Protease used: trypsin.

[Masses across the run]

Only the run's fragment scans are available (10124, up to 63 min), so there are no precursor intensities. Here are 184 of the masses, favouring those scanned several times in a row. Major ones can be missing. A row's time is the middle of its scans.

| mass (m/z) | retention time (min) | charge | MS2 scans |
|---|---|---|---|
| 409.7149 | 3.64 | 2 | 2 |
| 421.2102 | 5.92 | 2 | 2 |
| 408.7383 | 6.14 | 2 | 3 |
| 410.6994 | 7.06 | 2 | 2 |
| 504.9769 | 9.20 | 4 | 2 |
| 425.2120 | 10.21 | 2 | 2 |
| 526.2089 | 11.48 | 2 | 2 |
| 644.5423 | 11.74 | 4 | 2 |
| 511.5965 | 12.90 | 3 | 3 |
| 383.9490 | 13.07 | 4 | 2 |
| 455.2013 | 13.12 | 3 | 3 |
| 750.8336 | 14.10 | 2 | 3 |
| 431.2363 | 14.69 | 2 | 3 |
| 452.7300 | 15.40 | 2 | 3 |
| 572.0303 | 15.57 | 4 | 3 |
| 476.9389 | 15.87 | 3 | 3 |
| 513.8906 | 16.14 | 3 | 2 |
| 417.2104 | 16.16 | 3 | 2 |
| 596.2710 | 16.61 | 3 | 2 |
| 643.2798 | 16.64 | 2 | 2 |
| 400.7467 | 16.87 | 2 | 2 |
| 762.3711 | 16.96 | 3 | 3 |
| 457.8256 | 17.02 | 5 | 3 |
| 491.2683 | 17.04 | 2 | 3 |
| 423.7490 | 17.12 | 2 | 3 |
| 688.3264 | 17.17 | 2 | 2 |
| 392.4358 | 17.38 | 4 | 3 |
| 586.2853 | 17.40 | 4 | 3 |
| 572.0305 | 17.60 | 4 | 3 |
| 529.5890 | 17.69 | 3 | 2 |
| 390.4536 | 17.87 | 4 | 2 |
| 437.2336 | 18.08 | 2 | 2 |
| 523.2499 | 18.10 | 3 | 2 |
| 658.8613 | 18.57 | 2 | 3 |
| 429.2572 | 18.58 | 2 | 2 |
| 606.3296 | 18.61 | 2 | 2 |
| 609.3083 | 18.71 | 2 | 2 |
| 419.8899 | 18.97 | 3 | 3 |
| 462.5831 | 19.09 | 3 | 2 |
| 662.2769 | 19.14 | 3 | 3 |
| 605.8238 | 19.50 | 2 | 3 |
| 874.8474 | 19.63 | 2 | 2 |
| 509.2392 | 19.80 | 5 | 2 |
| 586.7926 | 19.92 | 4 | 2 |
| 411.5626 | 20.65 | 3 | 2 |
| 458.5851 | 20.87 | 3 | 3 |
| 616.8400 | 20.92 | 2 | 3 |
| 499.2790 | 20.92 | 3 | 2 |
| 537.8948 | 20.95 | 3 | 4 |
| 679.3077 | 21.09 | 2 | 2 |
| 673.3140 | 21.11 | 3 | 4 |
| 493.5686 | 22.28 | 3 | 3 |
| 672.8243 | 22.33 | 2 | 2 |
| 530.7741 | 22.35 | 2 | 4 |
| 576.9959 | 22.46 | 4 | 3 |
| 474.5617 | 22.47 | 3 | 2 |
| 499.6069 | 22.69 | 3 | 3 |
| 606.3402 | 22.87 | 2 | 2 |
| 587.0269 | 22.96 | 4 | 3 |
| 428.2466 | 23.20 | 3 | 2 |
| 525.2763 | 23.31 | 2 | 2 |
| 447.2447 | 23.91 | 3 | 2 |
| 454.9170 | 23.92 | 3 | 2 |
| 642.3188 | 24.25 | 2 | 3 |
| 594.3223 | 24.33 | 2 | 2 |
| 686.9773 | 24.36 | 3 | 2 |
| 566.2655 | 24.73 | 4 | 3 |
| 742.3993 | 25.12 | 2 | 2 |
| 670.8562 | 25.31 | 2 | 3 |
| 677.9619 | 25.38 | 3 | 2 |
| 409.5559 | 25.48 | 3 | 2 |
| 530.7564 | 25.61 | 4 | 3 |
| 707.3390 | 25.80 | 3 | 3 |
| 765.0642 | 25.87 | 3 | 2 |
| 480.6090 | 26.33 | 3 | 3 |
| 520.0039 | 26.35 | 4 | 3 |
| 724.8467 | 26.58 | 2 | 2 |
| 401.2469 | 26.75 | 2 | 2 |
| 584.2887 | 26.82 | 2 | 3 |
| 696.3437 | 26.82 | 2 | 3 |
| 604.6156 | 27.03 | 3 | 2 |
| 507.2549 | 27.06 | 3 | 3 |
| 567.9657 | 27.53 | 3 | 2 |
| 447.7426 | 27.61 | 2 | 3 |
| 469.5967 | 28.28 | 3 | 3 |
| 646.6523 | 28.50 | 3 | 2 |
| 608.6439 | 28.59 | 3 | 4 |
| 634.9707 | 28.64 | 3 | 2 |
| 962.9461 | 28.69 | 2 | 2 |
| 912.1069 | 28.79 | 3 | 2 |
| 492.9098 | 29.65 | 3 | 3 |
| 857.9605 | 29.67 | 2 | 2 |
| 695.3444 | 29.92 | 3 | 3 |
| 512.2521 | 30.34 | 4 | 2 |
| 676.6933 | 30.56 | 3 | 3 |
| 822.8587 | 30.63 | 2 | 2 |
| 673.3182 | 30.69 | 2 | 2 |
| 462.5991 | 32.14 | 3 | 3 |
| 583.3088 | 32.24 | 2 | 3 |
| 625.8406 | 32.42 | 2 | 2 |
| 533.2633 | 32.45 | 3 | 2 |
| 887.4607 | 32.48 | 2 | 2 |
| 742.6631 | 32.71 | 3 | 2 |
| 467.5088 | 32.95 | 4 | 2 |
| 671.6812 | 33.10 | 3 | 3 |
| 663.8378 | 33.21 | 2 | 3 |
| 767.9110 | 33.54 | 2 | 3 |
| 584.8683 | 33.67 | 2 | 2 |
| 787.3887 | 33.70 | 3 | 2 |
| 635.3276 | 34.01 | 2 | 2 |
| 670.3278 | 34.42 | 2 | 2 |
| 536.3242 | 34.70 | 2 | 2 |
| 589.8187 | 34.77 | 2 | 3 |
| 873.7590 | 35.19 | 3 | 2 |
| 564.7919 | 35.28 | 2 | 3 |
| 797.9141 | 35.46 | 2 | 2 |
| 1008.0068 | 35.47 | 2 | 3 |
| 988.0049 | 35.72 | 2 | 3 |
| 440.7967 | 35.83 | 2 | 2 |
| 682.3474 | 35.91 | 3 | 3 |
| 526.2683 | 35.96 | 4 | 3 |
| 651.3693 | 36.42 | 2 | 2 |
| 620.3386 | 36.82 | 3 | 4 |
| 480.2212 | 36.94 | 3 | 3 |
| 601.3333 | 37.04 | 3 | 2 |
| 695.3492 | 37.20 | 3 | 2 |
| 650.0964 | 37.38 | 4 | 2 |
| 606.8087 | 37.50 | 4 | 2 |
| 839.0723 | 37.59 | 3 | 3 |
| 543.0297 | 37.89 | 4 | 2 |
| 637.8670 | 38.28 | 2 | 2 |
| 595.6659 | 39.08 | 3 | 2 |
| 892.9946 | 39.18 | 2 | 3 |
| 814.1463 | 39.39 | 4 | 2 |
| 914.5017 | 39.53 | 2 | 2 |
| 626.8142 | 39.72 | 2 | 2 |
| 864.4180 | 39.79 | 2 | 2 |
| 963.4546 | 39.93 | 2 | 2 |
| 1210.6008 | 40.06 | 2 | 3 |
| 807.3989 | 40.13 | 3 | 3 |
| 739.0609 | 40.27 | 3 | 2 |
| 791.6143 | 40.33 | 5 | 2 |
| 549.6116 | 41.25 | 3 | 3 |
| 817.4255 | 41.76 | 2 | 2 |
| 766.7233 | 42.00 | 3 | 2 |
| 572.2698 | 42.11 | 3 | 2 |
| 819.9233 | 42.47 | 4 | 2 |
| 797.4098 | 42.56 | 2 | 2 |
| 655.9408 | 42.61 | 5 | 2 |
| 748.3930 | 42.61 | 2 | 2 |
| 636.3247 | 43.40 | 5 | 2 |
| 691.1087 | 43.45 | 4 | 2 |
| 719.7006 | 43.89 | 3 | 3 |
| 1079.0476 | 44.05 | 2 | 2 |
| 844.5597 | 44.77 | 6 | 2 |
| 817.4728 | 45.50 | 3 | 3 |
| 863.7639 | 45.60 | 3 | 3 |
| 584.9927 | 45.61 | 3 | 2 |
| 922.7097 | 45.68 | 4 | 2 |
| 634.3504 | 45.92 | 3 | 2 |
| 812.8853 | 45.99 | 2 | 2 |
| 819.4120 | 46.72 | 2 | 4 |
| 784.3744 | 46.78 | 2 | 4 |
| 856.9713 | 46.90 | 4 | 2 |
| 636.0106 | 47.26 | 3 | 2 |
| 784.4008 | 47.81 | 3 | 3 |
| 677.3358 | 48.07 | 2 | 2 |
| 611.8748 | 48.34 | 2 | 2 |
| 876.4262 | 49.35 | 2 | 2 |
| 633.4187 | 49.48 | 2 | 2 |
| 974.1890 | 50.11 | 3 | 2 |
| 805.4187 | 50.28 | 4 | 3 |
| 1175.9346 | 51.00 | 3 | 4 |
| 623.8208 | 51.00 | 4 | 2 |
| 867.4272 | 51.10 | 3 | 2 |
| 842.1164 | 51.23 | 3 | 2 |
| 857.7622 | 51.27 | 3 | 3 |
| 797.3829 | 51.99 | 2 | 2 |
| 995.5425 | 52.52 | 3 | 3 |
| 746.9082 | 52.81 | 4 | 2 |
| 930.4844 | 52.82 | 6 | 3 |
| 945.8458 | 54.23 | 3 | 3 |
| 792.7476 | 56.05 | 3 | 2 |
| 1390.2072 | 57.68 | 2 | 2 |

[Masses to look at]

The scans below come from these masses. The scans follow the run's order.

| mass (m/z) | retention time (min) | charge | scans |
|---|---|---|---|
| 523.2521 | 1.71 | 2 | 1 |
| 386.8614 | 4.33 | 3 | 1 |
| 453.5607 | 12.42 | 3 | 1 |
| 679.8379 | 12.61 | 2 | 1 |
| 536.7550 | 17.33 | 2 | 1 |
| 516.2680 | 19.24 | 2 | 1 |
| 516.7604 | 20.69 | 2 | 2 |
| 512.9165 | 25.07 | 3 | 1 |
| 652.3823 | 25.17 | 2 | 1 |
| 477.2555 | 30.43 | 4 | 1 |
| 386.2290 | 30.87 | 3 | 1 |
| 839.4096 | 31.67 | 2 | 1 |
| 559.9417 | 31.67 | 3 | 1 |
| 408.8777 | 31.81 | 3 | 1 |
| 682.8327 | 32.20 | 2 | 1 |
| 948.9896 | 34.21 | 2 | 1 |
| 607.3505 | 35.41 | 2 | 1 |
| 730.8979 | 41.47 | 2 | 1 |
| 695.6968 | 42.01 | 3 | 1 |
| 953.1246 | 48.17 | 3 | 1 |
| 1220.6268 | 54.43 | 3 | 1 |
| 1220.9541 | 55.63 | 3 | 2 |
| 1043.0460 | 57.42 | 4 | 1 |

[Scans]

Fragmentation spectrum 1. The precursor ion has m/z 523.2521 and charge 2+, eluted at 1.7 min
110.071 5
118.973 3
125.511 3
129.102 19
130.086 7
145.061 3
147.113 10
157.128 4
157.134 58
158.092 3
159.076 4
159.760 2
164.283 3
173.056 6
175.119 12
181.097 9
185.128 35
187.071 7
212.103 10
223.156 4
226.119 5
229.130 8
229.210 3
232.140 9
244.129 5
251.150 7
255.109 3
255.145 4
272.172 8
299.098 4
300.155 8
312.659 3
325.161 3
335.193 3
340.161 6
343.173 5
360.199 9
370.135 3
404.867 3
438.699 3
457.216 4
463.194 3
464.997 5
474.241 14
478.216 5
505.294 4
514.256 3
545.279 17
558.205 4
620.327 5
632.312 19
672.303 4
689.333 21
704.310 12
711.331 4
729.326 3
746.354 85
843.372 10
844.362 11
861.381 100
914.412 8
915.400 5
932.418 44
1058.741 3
Candidate peptides:
  LADGGSANQGR (99%)
Fragment annotation: 861.381 [y9], 746.354 [y8], 157.134 [a2], 932.418 [y10], 185.128 [b2], 689.333 [y7], 632.312 [y6], 545.279 [y5], 474.241 [y4], 175.119 [y1], 844.362 [y9-NH3], 843.372 [y9-H2O], 360.199 [y3], 232.140 [y2], 914.412 [y10-H2O], 300.155 [b3], 187.071 [internal-AD], 173.056 [internal-DG], 915.400 [y10-NH3], 343.173 [y3-NH3], 672.303 [y7-NH3], 159.076 [internal-SA], 457.216 [y4-NH3], 158.092 [y1-NH3], 145.061 [internal-GS], 729.326 [y8-NH3]

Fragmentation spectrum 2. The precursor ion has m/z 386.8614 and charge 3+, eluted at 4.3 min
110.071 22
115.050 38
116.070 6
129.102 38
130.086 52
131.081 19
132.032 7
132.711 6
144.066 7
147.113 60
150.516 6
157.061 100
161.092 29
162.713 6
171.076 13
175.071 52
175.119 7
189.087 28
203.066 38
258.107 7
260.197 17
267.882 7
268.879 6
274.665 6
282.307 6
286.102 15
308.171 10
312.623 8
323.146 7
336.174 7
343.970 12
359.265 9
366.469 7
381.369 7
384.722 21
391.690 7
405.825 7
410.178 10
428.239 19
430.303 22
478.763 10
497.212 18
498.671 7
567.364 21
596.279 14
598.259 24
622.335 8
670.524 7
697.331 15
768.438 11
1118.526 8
Candidate peptides:
  SDTSSNHAVLK (99%)
Fragment annotation: 147.113 [y1], 175.071 [a2], 130.086 [y1-NH3], 129.102 [y1-H2O], 203.066 [b2], 161.092 [internal-TS-CO], 189.087 [internal-TS], 430.303 [y4], 110.071 [H immonium], 384.722 [y7^2], 567.364 [y5], 428.239 [y8^2], 260.197 [y2], 286.102 [b3-H2O], 171.076 [internal-TS-H2O], 768.438 [y7], 410.178 [internal-SNHA], 478.763 [y9^2], 308.171 [internal-HAV], 359.265 [y3], 323.146 [internal-NHA]

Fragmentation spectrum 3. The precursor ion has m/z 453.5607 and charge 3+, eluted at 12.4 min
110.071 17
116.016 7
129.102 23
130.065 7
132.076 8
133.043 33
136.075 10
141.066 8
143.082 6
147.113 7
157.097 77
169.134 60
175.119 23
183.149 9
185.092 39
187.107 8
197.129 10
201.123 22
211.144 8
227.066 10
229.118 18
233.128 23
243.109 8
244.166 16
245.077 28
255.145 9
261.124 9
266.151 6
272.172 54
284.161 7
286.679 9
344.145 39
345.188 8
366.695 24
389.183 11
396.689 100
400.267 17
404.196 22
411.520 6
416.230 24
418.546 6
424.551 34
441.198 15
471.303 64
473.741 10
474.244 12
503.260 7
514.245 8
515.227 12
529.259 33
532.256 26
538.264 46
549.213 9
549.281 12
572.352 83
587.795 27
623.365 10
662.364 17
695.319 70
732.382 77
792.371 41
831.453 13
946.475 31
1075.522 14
Candidate peptides:
  SPVEDVC[+57.0215]TAKPR (99%)
Fragment annotation: 572.352 [y5], 157.097 [a2], 732.382 [y6], 471.303 [y4], 169.134 [internal-PV-CO], 272.172 [y2], 538.264 [y9^2], 185.092 [b2], 344.145 [internal-VED], 424.551 [y11^3], 133.043 [C(cam) immonium], 529.259 [y9-H2O^2], 946.475 [y8], 245.077 [internal-ED], 587.795 [y10^2], 416.230 [y7^2], 366.695 [y6^2], 175.119 [y1], 201.123 [internal-VE-CO], 229.118 [internal-VE], 400.267 [y3], 441.198 [internal-PVED], 1075.522 [y9], 831.453 [y7], 474.244 [y8^2 isotope], 473.741 [y8^2], 197.129 [internal-PV], 227.066 [internal-ED-H2O], 286.679 [y5^2], 255.145 [y2-NH3], 284.161 [b3], 266.151 [b3-H2O]
Probable second peptide in the scan: LPYQC[+57.0215]PK/2 at m/z 453.23, with 147.113 [y1], 211.144 [b2], 244.166 [y2], 404.196 [y3], 532.256 [y4], 695.319 [y5], 792.371 [y6]

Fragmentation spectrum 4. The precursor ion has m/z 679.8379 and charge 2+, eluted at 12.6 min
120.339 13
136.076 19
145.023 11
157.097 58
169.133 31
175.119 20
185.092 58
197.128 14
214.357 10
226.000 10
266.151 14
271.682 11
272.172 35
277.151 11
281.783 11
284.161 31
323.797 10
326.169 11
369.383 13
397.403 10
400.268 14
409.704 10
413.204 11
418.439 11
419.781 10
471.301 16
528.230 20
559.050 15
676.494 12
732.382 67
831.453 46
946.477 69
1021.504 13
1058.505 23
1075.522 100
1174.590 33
Same neutral mass as scan 3, in a different charge state and at about the same time. Shared peaks include scan 3's y1, y2, y3, y4, y6, y7, y8 and y9.
Candidate peptides:
  SPVEDVC[+57.0215]TAKPR (99%)
Fragment annotation: 1075.522 [y9], 946.477 [y8], 732.382 [y6], 185.092 [b2], 157.097 [a2], 831.453 [y7], 272.172 [y2], 1174.590 [y10], 169.133 [internal-PV-CO], 284.161 [b3], 528.230 [b5], 175.119 [y1], 471.301 [y4], 266.151 [b3-H2O], 400.268 [y3], 197.128 [internal-PV], 326.169 [internal-PVE], 413.204 [b4]

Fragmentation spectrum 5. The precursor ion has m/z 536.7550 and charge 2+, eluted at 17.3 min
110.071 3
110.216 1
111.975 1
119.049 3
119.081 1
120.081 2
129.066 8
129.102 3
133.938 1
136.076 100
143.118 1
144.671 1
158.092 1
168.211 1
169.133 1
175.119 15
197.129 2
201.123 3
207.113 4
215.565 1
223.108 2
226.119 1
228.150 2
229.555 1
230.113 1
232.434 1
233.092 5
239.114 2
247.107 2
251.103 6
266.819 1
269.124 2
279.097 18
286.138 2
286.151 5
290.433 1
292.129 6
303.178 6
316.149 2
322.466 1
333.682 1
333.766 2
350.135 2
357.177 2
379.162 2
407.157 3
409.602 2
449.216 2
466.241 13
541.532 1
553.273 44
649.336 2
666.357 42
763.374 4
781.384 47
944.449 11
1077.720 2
Candidate peptides:
  GAYDLSYQR (99%)
Fragment annotation: 136.076 [Y immonium], 781.384 [y6], 553.273 [y4], 666.357 [y5], 279.097 [internal-YD], 175.119 [y1], 466.241 [y3], 944.449 [y7], 129.066 [b2], 292.129 [b3], 251.103 [internal-SY], 303.178 [y2], 286.151 [y2-NH3], 233.092 [internal-SY-H2O], 763.374 [y6-H2O], 201.123 [internal-LS], 407.157 [b4], 223.108 [internal-SY-CO], 316.149 [internal-DLS], 379.162 [a4], 449.216 [y3-NH3], 649.336 [y5-NH3], 350.135 [internal-AYD], 158.092 [y1-NH3], 333.682 [y5^2]

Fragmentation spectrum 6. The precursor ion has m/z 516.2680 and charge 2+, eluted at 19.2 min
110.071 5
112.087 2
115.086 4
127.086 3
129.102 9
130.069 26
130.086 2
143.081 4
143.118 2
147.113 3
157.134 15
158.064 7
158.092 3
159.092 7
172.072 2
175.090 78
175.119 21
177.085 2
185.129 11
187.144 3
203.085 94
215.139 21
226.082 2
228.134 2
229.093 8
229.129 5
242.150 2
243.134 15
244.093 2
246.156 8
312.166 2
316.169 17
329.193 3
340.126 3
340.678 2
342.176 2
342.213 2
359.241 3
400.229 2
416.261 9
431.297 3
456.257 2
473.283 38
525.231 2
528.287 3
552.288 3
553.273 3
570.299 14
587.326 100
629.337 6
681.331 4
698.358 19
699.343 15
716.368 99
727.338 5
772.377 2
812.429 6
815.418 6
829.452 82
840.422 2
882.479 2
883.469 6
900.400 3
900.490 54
Candidate peptides:
  MALENGGLAR (99%)
Fragment annotation: 587.326 [y6], 716.368 [y7], 203.085 [b2], 829.452 [y8], 175.090 [a2], 900.490 [y9], 473.283 [y5], 215.139 [internal-LE-CO], 175.119 [y1], 698.358 [y7-H2O], 316.169 [b3], 157.134 [internal-AL-CO], 699.343 [y7-NH3], 243.134 [internal-LE], 570.299 [y6-NH3], 185.129 [internal-AL], 416.261 [y4], 246.156 [y2], 229.093 [internal-NGG], 812.429 [y8-NH3], 883.469 [y9-NH3], 229.129 [y2-NH3], 158.092 [y1-NH3], 359.241 [y3], 228.134 [internal-GGL], 342.176 [internal-NGGL], 342.213 [y3-NH3], 882.479 [y9-H2O], 112.087 [R-NH3 immonium], 226.082 [internal-EN-H2O], 172.072 [internal-NG], 244.093 [internal-EN], 242.150 [internal-GLA], 456.257 [y5-NH3]

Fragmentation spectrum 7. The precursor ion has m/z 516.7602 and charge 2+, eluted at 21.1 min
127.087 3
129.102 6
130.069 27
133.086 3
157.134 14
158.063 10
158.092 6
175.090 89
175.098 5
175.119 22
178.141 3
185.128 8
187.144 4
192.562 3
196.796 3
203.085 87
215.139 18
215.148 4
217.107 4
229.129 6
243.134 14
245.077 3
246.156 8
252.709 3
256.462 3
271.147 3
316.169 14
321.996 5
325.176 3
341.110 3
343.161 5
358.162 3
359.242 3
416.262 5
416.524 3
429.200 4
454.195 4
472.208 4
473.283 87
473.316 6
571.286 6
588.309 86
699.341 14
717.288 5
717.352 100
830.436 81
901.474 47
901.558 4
Compared with scan 6, this peptide measures about 0.98 Da heavier. The peaks in common include scan 6's b2, b3, y1, y2, y3, y4 and y5. Shifted by that mass: that scan's y6 to 588.309, y7 to 717.352, y8 to 830.436, y9 to 901.474.
Candidate peptides:
  MALEN[+0.9840]GGLAR (99%)
Fragment annotation: 717.352 [y7], 175.090 [a2], 473.283 [y5], 203.085 [b2], 588.309 [y6], 830.436 [y8], 901.474 [y9], 175.119 [y1], 215.139 [internal-LE-CO], 699.341 [y7-H2O], 157.134 [internal-AL-CO], 316.169 [b3], 243.134 [internal-LE], 246.156 [y2], 185.128 [internal-AL], 229.129 [y2-NH3], 158.092 [y1-NH3], 571.286 [y6-NH3], 416.262 [y4], 343.161 [internal-N[+0.9840]GGL], 429.200 [internal-ALEN[+0.9840]], 358.162 [internal-LEN[+0.9840]], 359.242 [y3], 245.077 [internal-EN[+0.9840]]

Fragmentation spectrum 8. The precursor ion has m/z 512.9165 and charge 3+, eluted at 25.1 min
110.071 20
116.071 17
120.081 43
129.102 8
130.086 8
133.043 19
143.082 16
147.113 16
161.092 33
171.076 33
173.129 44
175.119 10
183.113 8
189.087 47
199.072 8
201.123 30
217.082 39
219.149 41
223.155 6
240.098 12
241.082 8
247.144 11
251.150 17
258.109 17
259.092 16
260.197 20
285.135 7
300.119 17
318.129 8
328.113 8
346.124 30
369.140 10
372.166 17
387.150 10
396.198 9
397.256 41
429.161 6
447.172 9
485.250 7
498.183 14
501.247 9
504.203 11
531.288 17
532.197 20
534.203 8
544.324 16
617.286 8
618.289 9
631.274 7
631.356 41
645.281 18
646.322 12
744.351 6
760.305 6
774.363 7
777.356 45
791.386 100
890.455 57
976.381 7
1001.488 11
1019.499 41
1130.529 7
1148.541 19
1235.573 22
Candidate peptides:
  ISTSEEVC[+57.0215]SFHLK (99%)
Fragment annotation: 791.386 [y6], 890.455 [y7], 189.087 [internal-ST], 173.129 [a2], 120.081 [F immonium], 631.356 [y5], 397.256 [y3], 1019.499 [y8], 217.082 [internal-SE], 171.076 [internal-ST-H2O], 161.092 [internal-ST-CO], 201.123 [b2], 346.124 [internal-SEE], 1235.573 [y10], 532.197 [internal-C[+57.0215]SFH], 110.071 [H immonium], 260.197 [y2], 133.043 [C(cam) immonium], 1148.541 [y9], 372.166 [internal-SFH], 251.150 [internal-HL], 300.119 [internal-TSE-H2O], 147.113 [y1], 259.092 [internal-EE], 544.324 [y4], 1001.488 [y8-H2O], 447.172 [internal-TSEE], 396.198 [y6^2], 618.289 [y10^2], 501.247 [y8-H2O^2], 130.086 [y1-NH3], 199.072 [internal-SE-H2O], 318.129 [internal-TSE], 129.102 [y1-H2O], 183.113 [b2-H2O], 241.082 [internal-EE-H2O], 328.113 [internal-SEE-H2O], 774.363 [y6-NH3], 485.250 [internal-SFHL], 285.135 [internal-FH], 1130.529 [y9-H2O], 223.155 [internal-HL-CO]

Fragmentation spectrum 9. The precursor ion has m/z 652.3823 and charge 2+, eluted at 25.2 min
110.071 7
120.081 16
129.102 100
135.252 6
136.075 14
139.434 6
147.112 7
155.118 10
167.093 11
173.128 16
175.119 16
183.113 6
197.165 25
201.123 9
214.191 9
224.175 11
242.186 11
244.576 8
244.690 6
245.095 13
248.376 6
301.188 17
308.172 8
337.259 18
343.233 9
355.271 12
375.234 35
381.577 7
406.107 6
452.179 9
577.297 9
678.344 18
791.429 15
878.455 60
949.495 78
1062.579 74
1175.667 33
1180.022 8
Candidate peptides:
  KLIASLTSDSLR (99%)
Fragment annotation: 949.495 [y9], 1062.579 [y10], 878.455 [y8], 375.234 [y3], 1175.667 [y11], 678.344 [y6], 337.259 [b3-H2O], 175.119 [y1], 173.128 [internal-SL-CO], 791.429 [y7], 355.271 [b3], 224.175 [b2-H2O], 242.186 [b2], 201.123 [internal-SL], 214.191 [a2], 577.297 [y5], 183.113 [internal-SL-H2O]

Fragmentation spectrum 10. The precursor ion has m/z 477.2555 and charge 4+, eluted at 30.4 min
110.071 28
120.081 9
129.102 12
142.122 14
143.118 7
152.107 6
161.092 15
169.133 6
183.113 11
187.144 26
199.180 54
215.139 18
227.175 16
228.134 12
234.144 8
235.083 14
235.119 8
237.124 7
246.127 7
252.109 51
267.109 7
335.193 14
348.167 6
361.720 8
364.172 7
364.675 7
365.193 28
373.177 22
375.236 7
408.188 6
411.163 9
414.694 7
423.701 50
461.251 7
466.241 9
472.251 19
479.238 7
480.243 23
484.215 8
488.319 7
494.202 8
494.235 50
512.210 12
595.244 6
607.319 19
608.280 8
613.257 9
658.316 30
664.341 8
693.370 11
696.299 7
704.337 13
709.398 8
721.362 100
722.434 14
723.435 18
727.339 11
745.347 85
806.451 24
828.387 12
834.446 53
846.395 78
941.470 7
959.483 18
Candidate peptides:
  NHLELGGLILTSGEHTSK (99%)
Fragment annotation: 721.362 [b7], 745.347 [y7], 846.395 [y8], 199.180 [internal-LI-CO], 834.446 [b8], 252.109 [b2], 423.701 [y8^2], 494.235 [b4], 658.316 [y6], 365.193 [b3], 110.071 [H immonium], 187.144 [internal-LT-CO], 806.451 [a8], 480.243 [y9^2], 373.177 [y7^2], 607.319 [b5], 472.251 [y4], 215.139 [internal-LT], 959.483 [y9], 227.175 [internal-LI], 235.083 [b2-NH3], 335.193 [y3], 704.337 [b7-NH3], 129.102 [y1-H2O], 228.134 [internal-LGG], 828.387 [y8-H2O], 727.339 [y7-H2O], 693.370 [a7], 411.163 [internal-SGEH], 466.241 [a4], 234.144 [y2], 664.341 [b6], 267.109 [internal-EH], 941.470 [y9-H2O], 364.172 [y7-H2O^2], 414.694 [y8-H2O^2], 348.167 [b3-NH3]

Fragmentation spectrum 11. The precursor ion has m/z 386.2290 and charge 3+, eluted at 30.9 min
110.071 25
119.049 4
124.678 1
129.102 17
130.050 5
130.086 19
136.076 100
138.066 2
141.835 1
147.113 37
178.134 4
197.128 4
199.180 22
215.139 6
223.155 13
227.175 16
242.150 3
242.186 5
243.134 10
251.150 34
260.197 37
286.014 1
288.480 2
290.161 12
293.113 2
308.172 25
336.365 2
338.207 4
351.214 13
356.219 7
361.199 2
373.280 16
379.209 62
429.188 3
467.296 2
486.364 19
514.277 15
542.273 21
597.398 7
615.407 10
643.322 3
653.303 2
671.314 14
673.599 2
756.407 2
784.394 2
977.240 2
Candidate peptides:
  HLGAYELLLK (99%)
Fragment annotation: 136.076 [Y immonium], 379.209 [b4], 147.113 [y1], 260.197 [y2], 251.150 [b2], 110.071 [H immonium], 308.172 [b3], 199.180 [internal-LL-CO], 542.273 [b5], 130.086 [y1-NH3], 486.364 [y4], 129.102 [y1-H2O], 373.280 [y3], 227.175 [internal-LL], 514.277 [a5], 671.314 [b6], 351.214 [a4], 223.155 [a2], 290.161 [b3-H2O], 243.134 [internal-EL], 615.407 [y5], 597.398 [y5-H2O], 356.219 [internal-ELL], 215.139 [internal-EL-CO], 242.186 [y2-H2O], 338.207 [internal-ELL-H2O], 242.150 [internal-LGA], 643.322 [a6], 293.113 [internal-YE], 784.394 [b7], 653.303 [b6-H2O], 361.199 [b4-H2O], 756.407 [a7]

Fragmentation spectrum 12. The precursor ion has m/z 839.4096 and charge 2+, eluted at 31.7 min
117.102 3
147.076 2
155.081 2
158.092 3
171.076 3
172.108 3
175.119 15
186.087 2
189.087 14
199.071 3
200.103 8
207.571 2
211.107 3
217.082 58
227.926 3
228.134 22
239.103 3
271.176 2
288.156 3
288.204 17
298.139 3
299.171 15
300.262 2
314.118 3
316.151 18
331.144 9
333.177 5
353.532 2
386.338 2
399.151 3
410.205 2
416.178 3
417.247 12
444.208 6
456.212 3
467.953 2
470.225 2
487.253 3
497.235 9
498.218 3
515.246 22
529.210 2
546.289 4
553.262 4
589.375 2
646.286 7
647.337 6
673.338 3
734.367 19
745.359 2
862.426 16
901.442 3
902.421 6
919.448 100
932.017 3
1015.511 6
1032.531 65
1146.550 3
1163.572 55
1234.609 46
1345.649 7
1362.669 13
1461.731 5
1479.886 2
Candidate peptides:
  SEVQAMLGQSTEELR (99%)
Fragment annotation: 919.448 [y8], 1032.531 [y9], 217.082 [b2], 1163.572 [y10], 1234.609 [y11], 228.134 [internal-VQ], 515.246 [b5], 734.367 [y6], 316.151 [b3], 288.204 [y2], 862.426 [y7], 175.119 [y1], 299.171 [internal-VQA], 189.087 [a2], 1362.669 [y12], 417.247 [y3], 497.235 [b5-H2O], 331.144 [internal-QAM], 200.103 [internal-QA], 646.286 [b6], 1345.649 [y12-NH3], 647.337 [y5], 902.421 [y8-NH3], 1015.511 [y9-NH3], 444.208 [b4], 1461.731 [y13], 546.289 [y4], 1146.550 [y10-NH3], 901.442 [y8-H2O], 298.139 [b3-H2O], 172.108 [internal-QA-CO], 158.092 [y1-NH3], 498.218 [b5-NH3], 199.071 [b2-H2O], 487.253 [a5], 288.156 [a3], 271.176 [y2-NH3], 186.087 [internal-GQ]

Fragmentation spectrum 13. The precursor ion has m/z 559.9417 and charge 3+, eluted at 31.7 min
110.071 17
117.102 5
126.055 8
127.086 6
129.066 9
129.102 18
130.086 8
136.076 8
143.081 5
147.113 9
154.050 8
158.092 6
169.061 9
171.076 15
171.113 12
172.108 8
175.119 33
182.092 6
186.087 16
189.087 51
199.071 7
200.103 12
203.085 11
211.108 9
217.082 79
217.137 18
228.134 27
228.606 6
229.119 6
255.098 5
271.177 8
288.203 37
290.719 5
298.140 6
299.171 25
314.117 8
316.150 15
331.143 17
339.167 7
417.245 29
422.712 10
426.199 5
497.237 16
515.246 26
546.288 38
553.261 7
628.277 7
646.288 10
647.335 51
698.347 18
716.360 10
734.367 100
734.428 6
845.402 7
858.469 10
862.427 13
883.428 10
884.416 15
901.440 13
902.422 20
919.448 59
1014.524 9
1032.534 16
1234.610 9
The same neutral mass as scan 12, in a different charge state and at about the same time. Shared peaks include scan 12's y3, y4, y5, y6, y7, y8, y9 and y11.
Candidate peptides:
  SEVQAMLGQSTEELR (99%)
Fragment annotation: 734.367 [y6], 217.082 [b2], 919.448 [y8], 189.087 [a2], 647.335 [y5], 546.288 [y4], 288.203 [y2], 175.119 [y1], 417.245 [y3], 228.134 [internal-VQ], 515.246 [b5], 299.171 [internal-VQA], 902.422 [y8-NH3], 331.143 [internal-QAM], 186.087 [internal-GQ], 497.237 [b5-H2O], 1032.534 [y9], 316.150 [b3], 862.427 [y7], 901.440 [y8-H2O], 171.113 [internal-LG], 200.103 [internal-QA], 203.085 [internal-AM], 422.712 [y7-H2O^2], 646.288 [b6], 716.360 [y6-H2O], 1014.524 [y9-H2O], 211.108 [internal-EV-H2O], 1234.610 [y11], 172.108 [internal-QA-CO], 271.177 [y2-NH3], 628.277 [b6-H2O], 845.402 [y7-NH3], 199.071 [b2-H2O], 298.140 [b3-H2O], 158.092 [y1-NH3], 229.119 [internal-EV], 426.199 [b4-H2O]

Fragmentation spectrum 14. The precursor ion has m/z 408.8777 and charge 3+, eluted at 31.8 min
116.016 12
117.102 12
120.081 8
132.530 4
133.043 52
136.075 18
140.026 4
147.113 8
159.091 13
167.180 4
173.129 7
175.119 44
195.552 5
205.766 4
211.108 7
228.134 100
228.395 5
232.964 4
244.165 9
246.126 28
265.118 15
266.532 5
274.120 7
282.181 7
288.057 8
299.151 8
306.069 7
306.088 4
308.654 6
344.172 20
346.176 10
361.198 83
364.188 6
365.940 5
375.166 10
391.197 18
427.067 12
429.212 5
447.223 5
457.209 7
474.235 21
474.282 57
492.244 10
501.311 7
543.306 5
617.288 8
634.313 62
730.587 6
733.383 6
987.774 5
Candidate peptides:
  VQYTVC[+57.0215]IWR (99%)
Fragment annotation: 228.134 [b2], 361.198 [y2], 634.313 [y4], 474.282 [y3], 133.043 [C(cam) immonium], 175.119 [y1], 246.126 [internal-C[+57.0215]I-CO], 474.235 [b4-H2O], 344.172 [y2-NH3], 391.197 [b3], 136.075 [Y immonium], 265.118 [internal-YT], 159.091 [W immonium], 346.176 [internal-YTV-H2O], 492.244 [b4], 617.288 [y4-NH3], 211.108 [b2-NH3], 274.120 [internal-C[+57.0215]I], 364.188 [internal-YTV], 733.383 [y5]

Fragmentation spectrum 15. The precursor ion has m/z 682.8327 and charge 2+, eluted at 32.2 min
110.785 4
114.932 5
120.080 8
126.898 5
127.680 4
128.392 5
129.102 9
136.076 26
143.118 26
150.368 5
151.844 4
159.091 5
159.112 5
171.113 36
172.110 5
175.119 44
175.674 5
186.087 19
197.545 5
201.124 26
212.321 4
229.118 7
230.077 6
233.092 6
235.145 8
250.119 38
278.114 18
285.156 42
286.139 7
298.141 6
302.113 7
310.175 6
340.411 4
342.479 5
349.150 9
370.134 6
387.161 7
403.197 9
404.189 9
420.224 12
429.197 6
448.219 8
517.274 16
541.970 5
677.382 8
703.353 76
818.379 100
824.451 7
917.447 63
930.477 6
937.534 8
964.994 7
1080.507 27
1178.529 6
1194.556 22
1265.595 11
Candidate peptides:
  VANYVDWINDR (99%)
Fragment annotation: 818.379 [y6], 703.353 [y5], 917.447 [y7], 175.119 [y1], 285.156 [b3], 250.119 [internal-NY-CO], 171.113 [b2], 1080.507 [y8], 143.118 [a2], 136.076 [Y immonium], 1194.556 [y9], 186.087 [internal-AN], 278.114 [internal-NY], 517.274 [y4], 420.224 [a4], 1265.595 [y10], 404.189 [y3], 349.150 [internal-ANY], 448.219 [b4], 387.161 [y3-NH3], 302.113 [internal-DW], 230.077 [internal-ND], 159.091 [W immonium]
Probable second peptide in the scan: DIEALFVSESKK/2 at m/z 683.36, with 229.118 [b2], 429.197 [b4], 677.382 [y6], 824.451 [y7], 937.534 [y8]

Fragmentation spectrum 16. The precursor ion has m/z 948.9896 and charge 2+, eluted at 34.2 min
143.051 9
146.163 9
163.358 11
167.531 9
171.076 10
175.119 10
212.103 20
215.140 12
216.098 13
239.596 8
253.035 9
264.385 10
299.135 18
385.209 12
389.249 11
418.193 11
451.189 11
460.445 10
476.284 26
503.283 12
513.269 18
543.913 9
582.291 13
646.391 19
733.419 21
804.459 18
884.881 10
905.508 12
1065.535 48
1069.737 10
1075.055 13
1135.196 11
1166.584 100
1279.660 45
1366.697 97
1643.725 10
Candidate peptides:
  TSQTLSLTC[+57.0215]TASGLSLTR (99%)
Fragment annotation: 1166.584 [y11], 1366.697 [y13], 1065.535 [y10], 1279.660 [y12], 476.284 [y4], 733.419 [y7], 646.391 [y6], 513.269 [b5-H2O], 299.135 [b3-H2O], 804.459 [y8], 216.098 [internal-SQ], 215.140 [internal-TL], 905.508 [y9], 418.193 [b4], 389.249 [y3], 175.119 [y1], 171.076 [b2-H2O]

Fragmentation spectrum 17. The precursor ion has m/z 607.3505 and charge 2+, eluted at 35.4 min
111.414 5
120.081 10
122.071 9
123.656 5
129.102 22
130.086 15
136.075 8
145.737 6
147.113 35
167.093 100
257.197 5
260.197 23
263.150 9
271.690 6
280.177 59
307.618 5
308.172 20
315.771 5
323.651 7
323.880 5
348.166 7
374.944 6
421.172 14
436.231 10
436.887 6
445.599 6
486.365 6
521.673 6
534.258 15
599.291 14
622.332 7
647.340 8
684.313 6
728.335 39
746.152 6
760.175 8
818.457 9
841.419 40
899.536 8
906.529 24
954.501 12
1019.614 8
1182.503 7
Relative to scan 11, this peptide measures about 57.02 Da heavier. The peaks in common include that scan's y1, y2 and y4. Moved by the same mass: scan 11's b2 to 308.172, b4 to 436.231, b5 to 599.291, b6 to 728.335, b7 to 841.419.
Candidate peptides:
  [+57.0215]-HLGAYELLLK (50%)
  H[+57.0215]LGAYELLLK (40%)
The fragments leave the site open.
Fragment annotation for the first candidate: 167.093 [a1], 280.177 [a2], 841.419 [b7], 728.335 [b6], 147.113 [y1], 906.529 [y8], 260.197 [y2], 129.102 [y1-H2O], 308.172 [b2], 130.086 [y1-NH3], 421.172 [internal-GAYE], 599.291 [b5], 954.501 [b8], 436.231 [b4], 1019.614 [y9], 136.075 [Y immonium], 486.365 [y4]

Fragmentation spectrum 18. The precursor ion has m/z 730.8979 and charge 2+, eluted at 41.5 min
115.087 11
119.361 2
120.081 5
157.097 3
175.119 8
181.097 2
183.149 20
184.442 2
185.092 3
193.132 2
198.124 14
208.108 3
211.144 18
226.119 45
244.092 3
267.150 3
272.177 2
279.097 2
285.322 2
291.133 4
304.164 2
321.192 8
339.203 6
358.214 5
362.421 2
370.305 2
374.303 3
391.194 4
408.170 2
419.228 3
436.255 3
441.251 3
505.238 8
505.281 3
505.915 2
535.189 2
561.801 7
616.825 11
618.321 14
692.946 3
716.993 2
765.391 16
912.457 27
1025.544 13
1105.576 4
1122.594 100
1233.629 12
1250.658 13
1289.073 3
Candidate peptides:
  IPQPLFFINSER (99%)
Fragment annotation: 1122.594 [y9], 226.119 [internal-PQ], 912.457 [y7], 183.149 [a2], 211.144 [b2], 765.391 [y6], 198.124 [internal-PQ-CO], 618.321 [y5], 1025.544 [y8], 1250.658 [y10], 1233.629 [y10-NH3], 616.825 [y10-H2O^2], 321.192 [b3-H2O], 175.119 [y1], 505.238 [y4], 561.801 [y9^2], 339.203 [b3], 358.214 [internal-PLF], 120.081 [F immonium], 1105.576 [y9-NH3], 391.194 [y3], 436.255 [b4], 419.228 [b4-NH3], 505.281 [internal-PLFF], 304.164 [y2], 193.132 [b2-H2O]

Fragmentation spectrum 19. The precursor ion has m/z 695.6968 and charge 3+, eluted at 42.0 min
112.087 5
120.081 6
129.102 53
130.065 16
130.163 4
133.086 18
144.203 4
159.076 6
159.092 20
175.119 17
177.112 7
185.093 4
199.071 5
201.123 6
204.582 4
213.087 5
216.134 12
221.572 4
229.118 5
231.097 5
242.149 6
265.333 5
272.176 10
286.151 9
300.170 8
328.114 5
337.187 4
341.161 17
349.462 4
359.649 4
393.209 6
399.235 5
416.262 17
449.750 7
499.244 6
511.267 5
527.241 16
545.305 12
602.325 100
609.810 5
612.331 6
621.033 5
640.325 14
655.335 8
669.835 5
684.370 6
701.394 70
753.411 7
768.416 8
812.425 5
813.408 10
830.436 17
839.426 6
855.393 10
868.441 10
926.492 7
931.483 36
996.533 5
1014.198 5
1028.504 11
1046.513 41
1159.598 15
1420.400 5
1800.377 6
Candidate peptides:
  ASKPGWWLLDTEVGEIQR (99%)
Fragment annotation: 602.325 [y5], 701.394 [y6], 1046.513 [y9], 931.483 [y8], 159.092 [W immonium], 416.262 [y3], 830.436 [y7], 341.161 [internal-PGW], 175.119 [y1], 527.241 [internal-PGWW], 1159.598 [y10], 640.325 [internal-PGWWL], 545.305 [y4], 216.134 [internal-SK], 1028.504 [y9-H2O], 272.176 [internal-WL-CO], 813.408 [b7], 286.151 [y2-NH3], 300.170 [internal-WL], 753.411 [internal-PGWWLL], 926.492 [b8], 201.123 [internal-LD-CO], 159.076 [b2], 684.370 [y6-NH3], 242.149 [internal-IQ], 231.097 [internal-TE], 229.118 [internal-LD], 213.087 [internal-TE-H2O], 812.425 [y7-H2O], 399.235 [y3-NH3], 112.087 [R-NH3 immonium]

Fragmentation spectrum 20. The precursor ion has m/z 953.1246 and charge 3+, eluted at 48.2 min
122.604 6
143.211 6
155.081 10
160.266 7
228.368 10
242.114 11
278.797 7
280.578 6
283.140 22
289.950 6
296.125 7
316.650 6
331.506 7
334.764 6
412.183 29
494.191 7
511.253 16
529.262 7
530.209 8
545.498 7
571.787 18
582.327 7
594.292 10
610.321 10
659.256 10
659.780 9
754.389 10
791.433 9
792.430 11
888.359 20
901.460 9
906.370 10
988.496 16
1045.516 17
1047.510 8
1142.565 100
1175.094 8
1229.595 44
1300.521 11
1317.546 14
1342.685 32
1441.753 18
Candidate peptides:
  ETTDTEQTPGQEVVLSPGSFMSITFR (90%)
Fragment annotation: 1142.565 [y10], 1229.595 [y11], 1342.685 [y12], 412.183 [internal-PGQE], 283.140 [internal-PGQ], 888.359 [b8-H2O], 1441.753 [y13], 571.787 [y10^2], 1045.516 [y9], 988.496 [y8], 511.253 [internal-PGQEV], 1317.546 [b12], 242.114 [internal-SPG], 1300.521 [b12-NH3], 906.370 [b8], 659.256 [b6-H2O], 155.081 [internal-PG], 754.389 [y6], 610.321 [internal-PGQEVV], 901.460 [y7], 530.209 [b5-H2O]

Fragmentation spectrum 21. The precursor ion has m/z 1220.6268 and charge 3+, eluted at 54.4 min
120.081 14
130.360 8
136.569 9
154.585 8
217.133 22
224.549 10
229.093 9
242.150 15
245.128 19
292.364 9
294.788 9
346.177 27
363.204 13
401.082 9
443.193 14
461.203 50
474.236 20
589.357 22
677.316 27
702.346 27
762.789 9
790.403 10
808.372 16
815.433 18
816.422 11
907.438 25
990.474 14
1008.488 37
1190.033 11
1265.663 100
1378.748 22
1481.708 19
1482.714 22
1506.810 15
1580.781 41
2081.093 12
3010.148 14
Candidate peptides:
  NNQNSIHVTPTFQVPFTDLQIPSYTLDLSEIK (90%)
Fragment annotation: 1265.663 [y11], 461.203 [internal-PFTD], 1580.781 [b14], 1008.488 [b9], 677.316 [internal-PSYTLD], 346.177 [internal-PTF], 702.346 [internal-PFTDLQ], 907.438 [b8], 217.133 [internal-PF-CO], 1482.714 [b13 isotope], 589.357 [y5], 1378.748 [y12], 474.236 [internal-PTFQ], 245.128 [internal-PF], 1481.708 [b13], 808.372 [b7], 242.150 [internal-LQ], 1506.810 [y13], 990.474 [b9-H2O], 120.081 [F immonium], 229.093 [b2]

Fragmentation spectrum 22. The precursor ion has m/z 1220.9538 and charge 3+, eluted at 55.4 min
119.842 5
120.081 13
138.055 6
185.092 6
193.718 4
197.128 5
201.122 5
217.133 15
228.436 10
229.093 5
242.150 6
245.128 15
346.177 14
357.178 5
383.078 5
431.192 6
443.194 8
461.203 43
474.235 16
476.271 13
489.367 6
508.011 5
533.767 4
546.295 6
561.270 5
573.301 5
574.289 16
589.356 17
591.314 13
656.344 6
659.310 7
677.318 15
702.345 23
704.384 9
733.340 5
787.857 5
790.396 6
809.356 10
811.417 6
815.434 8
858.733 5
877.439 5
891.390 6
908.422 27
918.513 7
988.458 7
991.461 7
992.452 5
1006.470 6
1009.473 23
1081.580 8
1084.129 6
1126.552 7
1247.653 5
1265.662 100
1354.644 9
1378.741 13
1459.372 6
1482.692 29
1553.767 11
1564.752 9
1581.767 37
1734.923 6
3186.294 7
Against scan 21, the neutral mass is about 0.98 Da heavier. Shared peaks include scan 21's b2, y5, y11 and y12. Moved by the same mass: scan 21's b7 to 809.356, b8 to 908.422, b9 to 1009.473, b13 to 1482.692, b14 to 1581.767.
Candidate peptides:
  NNQN[+0.9840]SIHVTPTFQVPFTDLQIPSYTLDLSEIK (75%)
  NNQ[+0.9840]NSIHVTPTFQVPFTDLQIPSYTLDLSEIK (5%)
  NN[+0.9840]QNSIHVTPTFQVPFTDLQIPSYTLDLSEIK (5%)
  something else (15%)
The fragments leave the site open.
Fragment annotation for the first candidate: 1265.662 [y11], 461.203 [internal-PFTD], 1581.767 [b14], 1482.692 [b13], 908.422 [b8], 702.345 [internal-PFTDLQ], 1009.473 [b9], 589.356 [y5], 474.235 [internal-PTFQ], 574.289 [internal-PFTDL], 245.128 [internal-PF], 677.318 [internal-PSYTLD], 217.133 [internal-PF-CO], 346.177 [internal-PTF], 1378.741 [y12], 120.081 [F immonium], 476.271 [y4], 1553.767 [a14], 809.356 [b7], 1354.644 [b12], 1564.752 [b14-NH3], 704.384 [y6], 1081.580 [y9], 991.461 [b9-H2O], 918.513 [y8], 242.150 [internal-LQ], 185.092 [internal-PS], 891.390 [b8-NH3], 1734.923 [y15], 1247.653 [y11-H2O], 992.452 [b9-NH3], 733.340 [b13-NH3^2], 229.093 [b2], 573.301 [internal-PTFQV], 357.178 [internal-DLQ], 201.122 [internal-SI], 197.128 [internal-VP]

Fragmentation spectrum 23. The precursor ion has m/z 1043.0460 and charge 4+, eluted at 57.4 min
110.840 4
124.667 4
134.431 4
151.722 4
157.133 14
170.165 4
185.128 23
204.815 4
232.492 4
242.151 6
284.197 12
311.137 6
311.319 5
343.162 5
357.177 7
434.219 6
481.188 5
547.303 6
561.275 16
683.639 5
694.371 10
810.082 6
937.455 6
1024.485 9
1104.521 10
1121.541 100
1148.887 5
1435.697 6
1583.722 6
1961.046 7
Candidate peptides:
  ALVEQVDQLLTDYEIKDGHVILQLNSIPSNEFLC[+57.0215]VR (90%)
Fragment annotation: 1121.541 [y9], 185.128 [b2], 561.275 [y9^2], 157.133 [a2], 284.197 [b3], 1104.521 [y9-NH3], 694.371 [y5], 1024.485 [y8], 357.177 [internal-VEQ], 1435.697 [y12], 937.455 [y7], 547.303 [y4], 434.219 [y3], 242.151 [internal-QL], 343.162 [internal-QVD]

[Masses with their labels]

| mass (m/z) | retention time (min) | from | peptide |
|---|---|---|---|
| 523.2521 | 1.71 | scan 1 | LADGGSANQGR |
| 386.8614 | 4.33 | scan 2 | SDTSSNHAVLK |
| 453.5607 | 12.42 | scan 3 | SPVEDVC[+57.0215]TAKPR |
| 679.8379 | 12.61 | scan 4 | SPVEDVC[+57.0215]TAKPR |
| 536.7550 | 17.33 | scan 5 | GAYDLSYQR |
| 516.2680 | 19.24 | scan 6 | MALENGGLAR |
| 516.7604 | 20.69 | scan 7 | MALEN[+0.9840]GGLAR |
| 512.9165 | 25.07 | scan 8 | ISTSEEVC[+57.0215]SFHLK |
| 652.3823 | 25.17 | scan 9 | KLIASLTSDSLR |
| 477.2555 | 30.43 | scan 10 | NHLELGGLILTSGEHTSK |
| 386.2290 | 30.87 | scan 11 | HLGAYELLLK |
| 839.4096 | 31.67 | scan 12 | SEVQAMLGQSTEELR |
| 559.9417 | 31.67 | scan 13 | SEVQAMLGQSTEELR |
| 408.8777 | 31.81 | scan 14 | VQYTVC[+57.0215]IWR |
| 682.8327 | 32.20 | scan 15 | VANYVDWINDR |
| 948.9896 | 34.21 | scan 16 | TSQTLSLTC[+57.0215]TASGLSLTR |
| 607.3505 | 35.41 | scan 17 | [+57.0215]-HLGAYELLLK (site uncertain) |
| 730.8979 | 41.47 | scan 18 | IPQPLFFINSER |
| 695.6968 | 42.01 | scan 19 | ASKPGWWLLDTEVGEIQR |
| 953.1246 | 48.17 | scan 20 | ETTDTEQTPGQEVVLSPGSFMSITFR |
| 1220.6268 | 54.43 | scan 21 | NNQNSIHVTPTFQVPFTDLQIPSYTLDLSEIK |
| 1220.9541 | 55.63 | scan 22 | NNQN[+0.9840]SIHVTPTFQVPFTDLQIPSYTLDLSEIK (site uncertain) |
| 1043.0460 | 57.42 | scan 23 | ALVEQVDQLLTDYEIKDGHVILQLNSIPSNEFLC[+57.0215]VR |